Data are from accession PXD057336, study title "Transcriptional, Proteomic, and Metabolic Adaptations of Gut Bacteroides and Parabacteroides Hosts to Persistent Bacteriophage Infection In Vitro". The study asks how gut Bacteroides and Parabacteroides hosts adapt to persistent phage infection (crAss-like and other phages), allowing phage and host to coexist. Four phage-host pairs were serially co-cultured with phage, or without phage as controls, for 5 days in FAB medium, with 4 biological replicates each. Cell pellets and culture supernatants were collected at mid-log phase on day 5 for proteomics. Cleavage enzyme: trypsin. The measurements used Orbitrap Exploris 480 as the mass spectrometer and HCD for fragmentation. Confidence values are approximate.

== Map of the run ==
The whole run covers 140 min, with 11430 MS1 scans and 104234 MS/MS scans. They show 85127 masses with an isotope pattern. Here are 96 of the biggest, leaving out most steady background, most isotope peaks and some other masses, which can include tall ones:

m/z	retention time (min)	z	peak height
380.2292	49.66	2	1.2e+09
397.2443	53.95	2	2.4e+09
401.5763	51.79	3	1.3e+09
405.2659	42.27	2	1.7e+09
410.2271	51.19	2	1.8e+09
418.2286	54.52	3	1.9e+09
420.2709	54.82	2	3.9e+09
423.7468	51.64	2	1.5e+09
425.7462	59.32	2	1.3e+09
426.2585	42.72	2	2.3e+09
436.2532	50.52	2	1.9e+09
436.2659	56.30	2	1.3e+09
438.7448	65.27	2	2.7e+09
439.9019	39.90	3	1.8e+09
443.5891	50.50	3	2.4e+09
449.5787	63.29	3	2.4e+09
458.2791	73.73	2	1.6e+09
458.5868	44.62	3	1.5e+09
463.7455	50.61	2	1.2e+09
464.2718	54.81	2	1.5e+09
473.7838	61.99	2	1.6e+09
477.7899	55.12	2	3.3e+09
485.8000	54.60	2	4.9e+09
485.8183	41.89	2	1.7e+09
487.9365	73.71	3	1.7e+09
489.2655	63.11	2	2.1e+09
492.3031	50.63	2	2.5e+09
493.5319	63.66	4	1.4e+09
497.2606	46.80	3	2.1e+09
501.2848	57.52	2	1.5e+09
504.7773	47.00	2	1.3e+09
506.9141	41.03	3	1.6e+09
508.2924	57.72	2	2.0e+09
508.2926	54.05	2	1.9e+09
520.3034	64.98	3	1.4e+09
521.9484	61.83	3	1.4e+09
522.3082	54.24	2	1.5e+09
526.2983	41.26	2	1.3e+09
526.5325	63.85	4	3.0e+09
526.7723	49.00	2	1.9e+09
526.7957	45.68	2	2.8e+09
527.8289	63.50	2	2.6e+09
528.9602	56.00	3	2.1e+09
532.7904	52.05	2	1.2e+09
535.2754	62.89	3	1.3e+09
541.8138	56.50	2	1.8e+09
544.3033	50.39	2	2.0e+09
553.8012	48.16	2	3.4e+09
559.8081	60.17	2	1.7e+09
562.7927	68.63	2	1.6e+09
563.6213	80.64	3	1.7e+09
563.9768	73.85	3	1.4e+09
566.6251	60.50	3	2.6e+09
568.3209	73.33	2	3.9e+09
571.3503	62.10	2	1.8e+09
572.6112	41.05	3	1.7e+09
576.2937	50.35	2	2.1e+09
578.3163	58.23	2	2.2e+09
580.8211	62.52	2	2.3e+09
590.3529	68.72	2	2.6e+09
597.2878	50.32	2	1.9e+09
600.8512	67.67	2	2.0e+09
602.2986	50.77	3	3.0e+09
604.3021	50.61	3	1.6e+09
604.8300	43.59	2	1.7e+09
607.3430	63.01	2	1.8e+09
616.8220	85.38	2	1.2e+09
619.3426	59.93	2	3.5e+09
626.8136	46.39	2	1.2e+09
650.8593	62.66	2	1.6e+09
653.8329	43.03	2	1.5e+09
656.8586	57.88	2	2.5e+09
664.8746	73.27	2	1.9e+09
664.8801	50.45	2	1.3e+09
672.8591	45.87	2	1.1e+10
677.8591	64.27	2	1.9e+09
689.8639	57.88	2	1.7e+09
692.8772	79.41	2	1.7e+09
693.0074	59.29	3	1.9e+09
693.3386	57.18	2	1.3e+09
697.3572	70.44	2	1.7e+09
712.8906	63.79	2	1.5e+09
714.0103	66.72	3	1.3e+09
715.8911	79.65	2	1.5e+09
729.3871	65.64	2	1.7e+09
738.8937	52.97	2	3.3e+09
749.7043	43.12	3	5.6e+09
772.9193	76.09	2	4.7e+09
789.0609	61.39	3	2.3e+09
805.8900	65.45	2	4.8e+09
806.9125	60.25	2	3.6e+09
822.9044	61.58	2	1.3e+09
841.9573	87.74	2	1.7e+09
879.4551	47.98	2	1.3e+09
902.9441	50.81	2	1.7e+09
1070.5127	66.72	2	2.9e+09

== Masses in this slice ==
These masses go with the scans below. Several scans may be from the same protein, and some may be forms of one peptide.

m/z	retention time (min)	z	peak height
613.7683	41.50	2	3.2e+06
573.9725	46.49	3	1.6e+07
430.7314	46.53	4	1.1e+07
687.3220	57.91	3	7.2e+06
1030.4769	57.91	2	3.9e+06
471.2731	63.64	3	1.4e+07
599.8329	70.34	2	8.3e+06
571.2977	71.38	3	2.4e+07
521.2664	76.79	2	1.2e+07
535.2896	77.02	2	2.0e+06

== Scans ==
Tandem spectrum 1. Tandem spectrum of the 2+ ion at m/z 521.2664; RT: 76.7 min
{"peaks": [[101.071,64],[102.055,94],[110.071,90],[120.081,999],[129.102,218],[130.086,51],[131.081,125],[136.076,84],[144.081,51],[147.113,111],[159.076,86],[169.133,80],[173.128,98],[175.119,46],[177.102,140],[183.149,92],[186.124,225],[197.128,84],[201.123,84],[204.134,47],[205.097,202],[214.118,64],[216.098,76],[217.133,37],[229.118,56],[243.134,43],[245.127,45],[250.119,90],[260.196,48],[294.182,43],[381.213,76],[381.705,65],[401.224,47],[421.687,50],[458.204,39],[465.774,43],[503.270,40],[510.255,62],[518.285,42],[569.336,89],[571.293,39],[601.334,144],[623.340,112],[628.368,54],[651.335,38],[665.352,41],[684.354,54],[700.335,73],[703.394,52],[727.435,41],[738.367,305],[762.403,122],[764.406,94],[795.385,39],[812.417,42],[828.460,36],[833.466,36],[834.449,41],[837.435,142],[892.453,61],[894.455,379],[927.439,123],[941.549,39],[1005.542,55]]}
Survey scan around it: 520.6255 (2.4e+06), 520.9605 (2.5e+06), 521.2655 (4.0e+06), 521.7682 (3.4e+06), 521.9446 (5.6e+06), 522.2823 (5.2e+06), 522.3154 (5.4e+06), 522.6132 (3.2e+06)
Possible peptides:
* FGVDIESFK - 99%
Ions assigned: 102.06 (imm(E)), 120.08 (imm(F)), 129.10 (y1-H2O+), 130.09 (y1-NH3+), 147.11 (y1+), 177.10 (a2+), 201.12 (int(DI-CO)), 205.10 (b2+), 229.12 (int(DI)), 243.13 (int(IE)), 294.18 (y2+), 381.21 (y3+), 510.26 (y4+), 623.34 (y5+), 738.37 (y6+), 837.44 (y7+), 894.46 (y8+)
Probable second peptide in the scan: IKLASDVAPFLEEK (3+), giving 518.29 (y4+), 628.37 (b6+), 665.35 (y5+), 727.44 (b7+), 762.40 (y6+)

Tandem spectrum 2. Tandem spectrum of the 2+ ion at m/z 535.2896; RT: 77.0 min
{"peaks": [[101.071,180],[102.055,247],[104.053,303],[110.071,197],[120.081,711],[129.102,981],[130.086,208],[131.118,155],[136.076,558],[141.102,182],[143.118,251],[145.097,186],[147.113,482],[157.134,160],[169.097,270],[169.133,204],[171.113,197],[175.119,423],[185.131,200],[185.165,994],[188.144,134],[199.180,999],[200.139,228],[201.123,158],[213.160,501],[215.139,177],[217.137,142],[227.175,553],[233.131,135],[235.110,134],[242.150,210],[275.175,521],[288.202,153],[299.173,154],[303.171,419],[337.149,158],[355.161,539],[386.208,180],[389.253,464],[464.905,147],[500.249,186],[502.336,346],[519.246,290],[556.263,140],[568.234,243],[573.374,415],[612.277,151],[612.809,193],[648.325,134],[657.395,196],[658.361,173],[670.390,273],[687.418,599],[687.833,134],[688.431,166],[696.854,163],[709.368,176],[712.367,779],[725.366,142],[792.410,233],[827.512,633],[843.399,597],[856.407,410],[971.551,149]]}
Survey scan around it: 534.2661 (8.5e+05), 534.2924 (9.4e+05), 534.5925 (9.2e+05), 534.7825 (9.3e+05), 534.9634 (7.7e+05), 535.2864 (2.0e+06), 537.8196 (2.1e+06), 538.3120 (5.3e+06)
Possible peptides:
* LIMPYSAFK - 90%
Ions assigned: 104.05 (imm(M)), 120.08 (imm(F)), 129.10 (y1-H2O+), 130.09 (y1-NH3+), 136.08 (imm(Y)), 147.11 (y1+), 199.18 (a2+), 227.18 (b2+), 712.37 (y6+), 843.40 (y7+)

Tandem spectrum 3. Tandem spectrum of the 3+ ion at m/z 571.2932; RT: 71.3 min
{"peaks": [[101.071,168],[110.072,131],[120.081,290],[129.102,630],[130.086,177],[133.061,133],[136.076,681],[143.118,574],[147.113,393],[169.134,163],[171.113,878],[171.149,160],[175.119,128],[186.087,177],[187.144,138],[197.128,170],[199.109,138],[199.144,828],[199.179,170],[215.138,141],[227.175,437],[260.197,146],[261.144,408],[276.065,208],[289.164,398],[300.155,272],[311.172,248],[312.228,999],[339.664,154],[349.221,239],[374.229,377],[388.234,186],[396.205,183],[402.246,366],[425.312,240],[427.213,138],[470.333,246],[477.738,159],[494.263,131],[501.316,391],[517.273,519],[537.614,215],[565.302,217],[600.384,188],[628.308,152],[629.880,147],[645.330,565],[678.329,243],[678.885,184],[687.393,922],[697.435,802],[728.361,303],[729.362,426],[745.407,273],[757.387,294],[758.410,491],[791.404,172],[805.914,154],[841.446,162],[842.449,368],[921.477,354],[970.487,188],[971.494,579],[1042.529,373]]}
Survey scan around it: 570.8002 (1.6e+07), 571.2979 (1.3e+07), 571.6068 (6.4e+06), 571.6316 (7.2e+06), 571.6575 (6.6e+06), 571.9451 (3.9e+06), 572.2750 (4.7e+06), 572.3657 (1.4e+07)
Possible peptides:
* TPNIDHLYLQDIGGR - 90%
Ions assigned: 101.07 (imm(Q)), 110.07 (imm(H)), 136.08 (imm(Y)), 171.11 (a2+), 175.12 (y1+), 199.11 (b2+), 289.16 (y3+), 339.66 (b6++), 396.21 (b7++), 402.25 (y4+), 477.74 (b8++), 517.27 (y5+), 537.61 (y14+++), 628.31 (y6-NH3+), 645.33 (y6+), 757.39 (y13++), 758.41 (y7+), 791.40 (b7+), 805.91 (y14++), 921.48 (y8+)
Probable second peptide in the scan: VAELYAAFEK (2+), giving 147.11 (y1+), 300.16 (b3+), 494.26 (y4+), 565.30 (y5+), 728.36 (y6+), 841.45 (y7+), 970.49 (y8+)

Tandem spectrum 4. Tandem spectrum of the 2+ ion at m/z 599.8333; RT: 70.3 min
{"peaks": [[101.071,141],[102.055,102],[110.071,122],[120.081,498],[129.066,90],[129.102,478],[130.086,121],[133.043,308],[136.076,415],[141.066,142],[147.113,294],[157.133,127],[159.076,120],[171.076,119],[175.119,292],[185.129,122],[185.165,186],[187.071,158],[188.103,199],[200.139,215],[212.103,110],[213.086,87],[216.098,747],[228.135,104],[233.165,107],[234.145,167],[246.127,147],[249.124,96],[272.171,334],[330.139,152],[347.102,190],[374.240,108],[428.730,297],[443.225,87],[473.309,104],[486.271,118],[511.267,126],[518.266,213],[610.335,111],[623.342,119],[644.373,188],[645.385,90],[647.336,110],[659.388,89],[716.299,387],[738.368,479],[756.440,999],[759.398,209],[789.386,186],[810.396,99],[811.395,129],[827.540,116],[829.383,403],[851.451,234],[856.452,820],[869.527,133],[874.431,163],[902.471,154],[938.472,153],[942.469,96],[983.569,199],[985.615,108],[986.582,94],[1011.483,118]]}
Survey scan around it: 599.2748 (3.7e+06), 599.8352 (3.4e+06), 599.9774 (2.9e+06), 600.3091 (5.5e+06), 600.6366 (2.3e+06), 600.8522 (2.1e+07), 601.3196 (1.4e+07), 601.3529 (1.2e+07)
Possible peptides:
* NTNLPWVQVK - 99%
Ions assigned: 101.07 (imm(Q)), 129.10 (y1-H2O+), 130.09 (y1-NH3+), 147.11 (y1+), 188.10 (a2+), 216.10 (b2+), 330.14 (b3+), 374.24 (y3+), 443.23 (b4+), 473.31 (y4+), 511.27 (int(NLPW)), 610.34 (int(PWVQV)), 659.39 (y5+), 756.44 (y6+), 869.53 (y7+), 983.57 (y8+)
Probable second peptide in the scan: ADC[+57.0215]IDFLESK (2+), giving 187.07 (b2+), 234.15 (y2+), 347.10 (b3+), 623.34 (y5+), 738.37 (y6+), 851.45 (y7+), 1011.48 (y8+)

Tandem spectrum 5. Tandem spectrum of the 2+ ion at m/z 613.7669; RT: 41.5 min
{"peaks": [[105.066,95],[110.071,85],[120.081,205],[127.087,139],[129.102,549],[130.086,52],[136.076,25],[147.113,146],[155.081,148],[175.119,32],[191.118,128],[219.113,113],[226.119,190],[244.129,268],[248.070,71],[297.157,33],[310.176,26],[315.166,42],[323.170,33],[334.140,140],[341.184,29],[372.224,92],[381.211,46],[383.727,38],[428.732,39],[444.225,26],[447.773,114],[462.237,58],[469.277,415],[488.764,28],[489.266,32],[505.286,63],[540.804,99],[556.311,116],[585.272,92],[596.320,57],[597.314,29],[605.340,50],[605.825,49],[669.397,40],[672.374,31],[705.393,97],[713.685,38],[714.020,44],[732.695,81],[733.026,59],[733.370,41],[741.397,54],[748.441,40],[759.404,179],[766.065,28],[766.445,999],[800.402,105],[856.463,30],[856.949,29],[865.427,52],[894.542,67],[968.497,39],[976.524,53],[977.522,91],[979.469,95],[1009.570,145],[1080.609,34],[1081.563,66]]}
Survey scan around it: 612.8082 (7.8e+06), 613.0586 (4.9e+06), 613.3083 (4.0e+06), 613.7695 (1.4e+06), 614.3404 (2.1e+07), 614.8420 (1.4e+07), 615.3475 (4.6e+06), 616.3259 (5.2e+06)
Possible peptides:
* SC[+57.0215]NC[+57.0215]PNIAYK - 90%
Ions assigned: 129.10 (y1-H2O+), 130.09 (y1-NH3+), 136.08 (imm(Y)), 147.11 (y1+), 248.07 (b2+), 310.18 (y2+), 381.21 (y3+), 705.39 (y6+), 865.43 (y7+), 979.47 (y8+)

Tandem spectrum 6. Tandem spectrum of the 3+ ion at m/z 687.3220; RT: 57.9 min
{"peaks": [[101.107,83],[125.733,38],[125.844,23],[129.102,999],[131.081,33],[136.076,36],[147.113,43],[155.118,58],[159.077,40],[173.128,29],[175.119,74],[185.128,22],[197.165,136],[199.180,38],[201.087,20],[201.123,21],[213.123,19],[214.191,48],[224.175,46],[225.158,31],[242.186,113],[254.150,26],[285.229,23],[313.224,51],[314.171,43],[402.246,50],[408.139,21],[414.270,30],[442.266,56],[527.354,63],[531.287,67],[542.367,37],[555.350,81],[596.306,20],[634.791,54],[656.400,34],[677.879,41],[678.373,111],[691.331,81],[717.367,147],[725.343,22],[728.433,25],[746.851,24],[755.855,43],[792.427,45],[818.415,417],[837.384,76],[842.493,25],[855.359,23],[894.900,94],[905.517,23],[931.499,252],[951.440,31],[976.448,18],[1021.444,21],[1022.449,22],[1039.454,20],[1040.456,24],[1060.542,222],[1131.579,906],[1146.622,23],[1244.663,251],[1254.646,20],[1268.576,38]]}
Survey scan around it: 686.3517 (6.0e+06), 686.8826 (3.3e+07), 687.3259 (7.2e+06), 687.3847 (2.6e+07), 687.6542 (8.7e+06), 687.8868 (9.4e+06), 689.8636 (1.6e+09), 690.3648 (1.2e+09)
Possible peptides:
* ASLDYELGDDQKEGTGSFK - 90%
Ions assigned: 101.11 (imm(K)), 129.10 (y1-H2O+), 131.08 (a2+), 136.08 (imm(Y)), 147.11 (y1+), 159.08 (b2+), 254.15 (b3-H2O+), 596.31 (y6+), 634.79 (y12++), 691.33 (y13++), 725.34 (y7+), 746.85 (y14-H2O++), 755.86 (y14++), 837.38 (y15++), 894.90 (y16++), 951.44 (y17++), 1268.58 (y12+)

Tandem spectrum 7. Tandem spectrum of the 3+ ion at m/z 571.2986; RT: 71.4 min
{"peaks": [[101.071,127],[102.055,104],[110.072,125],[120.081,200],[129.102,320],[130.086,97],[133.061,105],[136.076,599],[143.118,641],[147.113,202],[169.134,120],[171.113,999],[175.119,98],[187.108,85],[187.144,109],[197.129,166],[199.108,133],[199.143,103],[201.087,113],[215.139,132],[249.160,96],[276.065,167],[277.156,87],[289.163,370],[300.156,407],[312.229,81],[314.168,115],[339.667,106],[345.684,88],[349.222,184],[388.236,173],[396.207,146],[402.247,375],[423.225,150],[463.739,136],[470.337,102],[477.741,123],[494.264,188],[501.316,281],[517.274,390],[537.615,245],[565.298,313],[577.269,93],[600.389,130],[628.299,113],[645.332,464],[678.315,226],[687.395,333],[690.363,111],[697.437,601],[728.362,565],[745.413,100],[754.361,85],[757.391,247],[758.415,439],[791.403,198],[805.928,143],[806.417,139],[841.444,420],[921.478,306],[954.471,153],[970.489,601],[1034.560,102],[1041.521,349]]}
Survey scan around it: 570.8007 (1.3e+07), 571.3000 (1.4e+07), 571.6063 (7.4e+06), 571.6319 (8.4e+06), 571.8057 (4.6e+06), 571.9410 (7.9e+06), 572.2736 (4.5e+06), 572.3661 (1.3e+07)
The same precursor as scan 3 and at about the same time. The peaks in common include that scan's y4+, y5+, y6+, y7+, y8+, y13++, y14++ and y14+++.
Possible peptides:
* TPNIDHLYLQDIGGR - 99%
Ions assigned: 101.07 (imm(Q)), 110.07 (imm(H)), 136.08 (imm(Y)), 171.11 (a2+), 175.12 (y1+), 199.11 (b2+), 249.16 (int(LY-CO)), 277.16 (int(LY)), 289.16 (y3+), 314.17 (y6-H2O++), 339.67 (b6++), 396.21 (b7++), 402.25 (y4+), 477.74 (b8++), 517.27 (y5+), 537.62 (y14+++), 565.30 (precursor-H2O+++), 628.30 (y6-NH3+), 645.33 (y6+), 678.32 (b6+), 690.36 (int(PNIDHL)), 757.39 (y13++), 758.42 (y7+), 791.40 (b7+), 805.93 (y14++), 921.48 (y8+), 954.47 (b8+), 1034.56 (y9+)
Probable second peptide in the scan: VAELYAAFEK (2+), giving 147.11 (y1+), 300.16 (b3+), 423.23 (y3+), 494.26 (y4+), 728.36 (y6+), 841.44 (y7+), 970.49 (y8+), 1041.52 (y9+)

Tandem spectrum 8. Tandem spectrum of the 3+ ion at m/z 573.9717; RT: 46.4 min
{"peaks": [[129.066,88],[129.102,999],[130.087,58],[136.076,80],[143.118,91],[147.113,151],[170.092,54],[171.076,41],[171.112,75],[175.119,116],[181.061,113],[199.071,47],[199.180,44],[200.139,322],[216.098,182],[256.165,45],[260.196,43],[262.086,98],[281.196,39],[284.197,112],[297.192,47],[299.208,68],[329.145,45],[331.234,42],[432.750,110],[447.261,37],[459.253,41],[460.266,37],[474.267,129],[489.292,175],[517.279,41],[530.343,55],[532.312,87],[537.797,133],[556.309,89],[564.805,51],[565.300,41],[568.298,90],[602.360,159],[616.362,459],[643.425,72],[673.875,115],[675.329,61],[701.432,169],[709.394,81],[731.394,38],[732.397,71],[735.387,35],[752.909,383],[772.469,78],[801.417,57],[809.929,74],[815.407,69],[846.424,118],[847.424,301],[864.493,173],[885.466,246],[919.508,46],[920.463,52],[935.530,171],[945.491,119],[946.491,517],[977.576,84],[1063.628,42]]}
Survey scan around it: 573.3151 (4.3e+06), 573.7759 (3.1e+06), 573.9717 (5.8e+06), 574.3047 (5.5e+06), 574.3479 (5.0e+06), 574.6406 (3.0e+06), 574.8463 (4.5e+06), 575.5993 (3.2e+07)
Possible peptides:
* TNSADPAKYELNLKR - 99%
Ions assigned: 136.08 (imm(Y)), 175.12 (y1+), 199.07 (b2-NH3+), 200.14 (y3-NH3++), 216.10 (b2+), 297.19 (int(PAK)), 530.34 (y4+), 532.31 (y8++), 568.30 (precursor-NH3+++), 616.36 (y10++), 643.43 (y5+), 673.88 (y11++), 709.39 (y12++), 752.91 (y13++), 772.47 (y6+), 801.42 (y14-NH3++), 809.93 (y14++), 935.53 (y7+), 1063.63 (y8+)

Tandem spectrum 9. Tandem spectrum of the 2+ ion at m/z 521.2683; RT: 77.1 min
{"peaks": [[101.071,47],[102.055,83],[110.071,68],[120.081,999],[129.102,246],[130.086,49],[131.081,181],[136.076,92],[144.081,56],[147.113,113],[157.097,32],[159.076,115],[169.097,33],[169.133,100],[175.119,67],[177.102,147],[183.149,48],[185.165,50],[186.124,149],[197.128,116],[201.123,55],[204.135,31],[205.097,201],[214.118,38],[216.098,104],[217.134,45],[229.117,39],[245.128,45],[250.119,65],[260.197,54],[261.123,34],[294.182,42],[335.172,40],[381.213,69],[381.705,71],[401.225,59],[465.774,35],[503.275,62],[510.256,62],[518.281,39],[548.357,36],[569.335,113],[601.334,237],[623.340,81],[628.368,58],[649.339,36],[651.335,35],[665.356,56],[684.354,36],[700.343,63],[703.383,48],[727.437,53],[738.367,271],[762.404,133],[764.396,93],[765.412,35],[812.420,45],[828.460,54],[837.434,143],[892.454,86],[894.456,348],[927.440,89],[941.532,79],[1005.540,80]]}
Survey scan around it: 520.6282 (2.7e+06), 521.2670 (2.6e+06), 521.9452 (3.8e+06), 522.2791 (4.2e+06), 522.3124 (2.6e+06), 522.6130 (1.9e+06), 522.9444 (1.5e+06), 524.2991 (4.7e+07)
Same precursor as scan 1 and at about the same time. Shared peaks include that scan's y1+, y2+, y3+, y4+, y5+, y6+, y7+ and y8+.
Possible peptides:
* FGVDIESFK - 99%
Ions assigned: 102.06 (imm(E)), 120.08 (imm(F)), 129.10 (y1-H2O+), 130.09 (y1-NH3+), 147.11 (y1+), 157.10 (int(GV)), 177.10 (a2+), 201.12 (int(DI-CO)), 205.10 (b2+), 229.12 (int(DI)), 294.18 (y2+), 381.21 (y3+), 510.26 (y4+), 623.34 (y5+), 738.37 (y6+), 837.43 (y7+), 894.46 (y8+)
Probable second peptide in the scan: IKLASDVAPFLEEK (3+), giving 518.28 (y4+), 628.37 (b6+), 727.44 (b7+), 762.40 (y6+)

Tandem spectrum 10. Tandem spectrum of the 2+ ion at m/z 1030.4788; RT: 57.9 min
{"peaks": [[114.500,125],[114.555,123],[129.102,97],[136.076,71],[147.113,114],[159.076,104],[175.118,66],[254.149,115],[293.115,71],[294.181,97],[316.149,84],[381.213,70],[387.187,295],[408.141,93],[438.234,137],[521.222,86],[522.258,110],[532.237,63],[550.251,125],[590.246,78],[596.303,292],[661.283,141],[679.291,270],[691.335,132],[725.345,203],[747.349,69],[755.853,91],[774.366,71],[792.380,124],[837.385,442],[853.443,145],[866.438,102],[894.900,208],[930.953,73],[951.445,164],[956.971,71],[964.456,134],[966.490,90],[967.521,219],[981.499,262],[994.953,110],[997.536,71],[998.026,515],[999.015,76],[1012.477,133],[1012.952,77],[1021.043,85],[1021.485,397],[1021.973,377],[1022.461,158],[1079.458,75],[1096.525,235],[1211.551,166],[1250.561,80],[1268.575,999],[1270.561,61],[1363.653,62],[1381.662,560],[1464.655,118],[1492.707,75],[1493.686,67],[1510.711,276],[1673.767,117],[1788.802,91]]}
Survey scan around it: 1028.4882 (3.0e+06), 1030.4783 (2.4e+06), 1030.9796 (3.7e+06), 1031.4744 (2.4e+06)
Same neutral mass as scan 6, in a different charge state and at about the same time. Recurring here: that scan's y6+, y7+, y12+, y13++, y14++, y15++, y16++ and y17++.
Possible peptides:
* ASLDYELGDDQKEGTGSFK - 99%
Ions assigned: 129.10 (y1-H2O+), 136.08 (imm(Y)), 147.11 (y1+), 159.08 (b2+), 254.15 (b3-H2O+), 293.12 (int(YE)), 294.18 (y2+), 316.15 (int(SLD)), 381.21 (y3+), 387.19 (b4+), 408.14 (int(DYE)), 438.23 (y4+), 521.22 (int(LDYE)), 522.26 (y5-NH3+), 532.24 (b5-H2O+), 550.25 (b5+), 596.30 (y6+), 661.28 (b6-H2O+), 679.29 (b6+), 691.34 (y13++), 725.35 (y7+), 747.35 (y14-NH3++), 755.85 (y14++), 774.37 (b7-H2O+), 792.38 (b7+), 837.39 (y15++), 853.44 (y8+), 894.90 (y16++), 951.45 (y17++), 981.50 (y9+), 994.95 (y18++), 1021.97 (precursor-NH3++), 1079.46 (b10+), 1096.53 (y10+), 1211.55 (y11+), 1250.56 (y12-H2O+), 1268.58 (y12+), 1363.65 (y13-H2O+), 1381.66 (y13+), 1464.66 (b13+), 1492.71 (y14-H2O+), 1493.69 (y14-NH3+), 1510.71 (y14+), 1673.77 (y15+), 1788.80 (y16+)

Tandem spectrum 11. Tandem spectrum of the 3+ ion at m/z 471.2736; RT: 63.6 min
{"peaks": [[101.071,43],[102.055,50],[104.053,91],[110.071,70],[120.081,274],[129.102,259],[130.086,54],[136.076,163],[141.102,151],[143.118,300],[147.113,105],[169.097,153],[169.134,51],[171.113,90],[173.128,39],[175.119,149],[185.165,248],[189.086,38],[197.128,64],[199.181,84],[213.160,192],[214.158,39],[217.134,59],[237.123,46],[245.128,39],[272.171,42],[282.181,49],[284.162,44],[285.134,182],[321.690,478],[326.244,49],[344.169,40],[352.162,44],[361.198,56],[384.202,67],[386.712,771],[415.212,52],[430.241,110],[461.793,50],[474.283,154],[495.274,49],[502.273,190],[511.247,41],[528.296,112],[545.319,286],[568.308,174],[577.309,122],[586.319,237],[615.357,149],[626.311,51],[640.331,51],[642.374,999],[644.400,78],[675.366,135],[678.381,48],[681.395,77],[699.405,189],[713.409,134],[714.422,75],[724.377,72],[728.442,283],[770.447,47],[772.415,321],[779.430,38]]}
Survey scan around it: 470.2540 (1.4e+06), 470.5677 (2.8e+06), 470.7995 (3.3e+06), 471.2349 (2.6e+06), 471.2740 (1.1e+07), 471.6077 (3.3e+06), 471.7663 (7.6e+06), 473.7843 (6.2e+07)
Possible peptides:
* SSKPVSIAPALWR - 99%
Ions assigned: 175.12 (y1+), 282.18 (int(IAP)), 284.16 (int(PVS)), 321.69 (y5++), 344.17 (y2-NH3+), 361.20 (y2+), 474.28 (y3+), 528.30 (y4-NH3+), 545.32 (y4+), 568.31 (b6-H2O+), 586.32 (b6+), 642.37 (y5+), 681.40 (b7-H2O+), 699.41 (b7+), 713.41 (y6+), 770.45 (b8+)
Probable second peptide in the scan: VILIGNVGR (2+), giving 213.16 (b2+), 326.24 (b3+), 502.27 (y5+), 615.36 (y6+), 728.44 (y7+)

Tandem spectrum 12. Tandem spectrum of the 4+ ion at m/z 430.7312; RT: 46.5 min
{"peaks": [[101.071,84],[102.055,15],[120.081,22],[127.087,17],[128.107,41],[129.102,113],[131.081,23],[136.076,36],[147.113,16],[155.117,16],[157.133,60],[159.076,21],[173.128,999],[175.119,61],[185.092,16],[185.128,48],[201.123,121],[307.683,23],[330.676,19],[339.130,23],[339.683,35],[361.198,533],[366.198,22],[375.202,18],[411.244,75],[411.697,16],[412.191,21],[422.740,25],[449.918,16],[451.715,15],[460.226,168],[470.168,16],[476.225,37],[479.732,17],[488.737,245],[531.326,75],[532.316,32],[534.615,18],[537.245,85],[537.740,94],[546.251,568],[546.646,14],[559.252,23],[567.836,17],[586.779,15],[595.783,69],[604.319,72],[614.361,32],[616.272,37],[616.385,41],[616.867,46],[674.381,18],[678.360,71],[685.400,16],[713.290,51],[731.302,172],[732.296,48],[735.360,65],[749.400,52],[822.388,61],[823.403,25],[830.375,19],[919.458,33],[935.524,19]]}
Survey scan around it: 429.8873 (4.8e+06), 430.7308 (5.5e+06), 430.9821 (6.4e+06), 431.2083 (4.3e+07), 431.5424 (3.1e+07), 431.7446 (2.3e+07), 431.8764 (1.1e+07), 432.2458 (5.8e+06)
The same neutral mass as scan 8, in a different charge state and at about the same time. Recurring here: that scan's y1+, y7+ and y8++.
Possible peptides:
* TNSADPAKYELNLKR - 90%
Ions assigned: 102.06 (imm(E)), 136.08 (imm(Y)), 175.12 (y1+), 411.24 (y10+++), 532.32 (y8++), 567.84 (y9++), 586.78 (b11-H2O++), 595.78 (b11++), 935.52 (y7+)

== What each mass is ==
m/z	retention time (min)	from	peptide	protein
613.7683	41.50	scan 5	SC[+57.0215]NC[+57.0215]PNIAYK	DUF4434 domain-containing protein (A0AAQ0RSR7)
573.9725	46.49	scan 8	TNSADPAKYELNLKR	DUF4434 domain-containing protein (A0AAQ0RSR7)
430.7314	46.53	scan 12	TNSADPAKYELNLKR	DUF4434 domain-containing protein (A0AAQ0RSR7)
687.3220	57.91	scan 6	ASLDYELGDDQKEGTGSFK	DUF4434 domain-containing protein (A0AAQ0RSR7)
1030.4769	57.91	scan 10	ASLDYELGDDQKEGTGSFK	DUF4434 domain-containing protein (A0AAQ0RSR7)
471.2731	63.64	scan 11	SSKPVSIAPALWR	DUF4434 domain-containing protein (A0AAQ0RSR7)
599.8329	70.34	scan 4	NTNLPWVQVK	DUF4434 domain-containing protein (A0AAQ0RSR7)
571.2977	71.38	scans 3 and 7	TPNIDHLYLQDIGGR	DUF4434 domain-containing protein (A0AAQ0RSR7)
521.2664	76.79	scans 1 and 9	FGVDIESFK	DUF4434 domain-containing protein (A0AAQ0RSR7)
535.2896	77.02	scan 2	LIMPYSAFK	DUF4434 domain-containing protein (A0AAQ0RSR7)

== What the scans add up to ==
- Scans 1, 2, 3, 4, 5, 6, 7, 8, 9, 10, 11 and 12: 8 peptides of DUF4434 domain-containing protein (DWX27_06690, A0AAQ0RSR7, Bacteroides intestinalis). These scans cover residues 71-89, 183-191, 302-311, 341-355, 415-427, 445-459 and 486-504 of its 553 residues.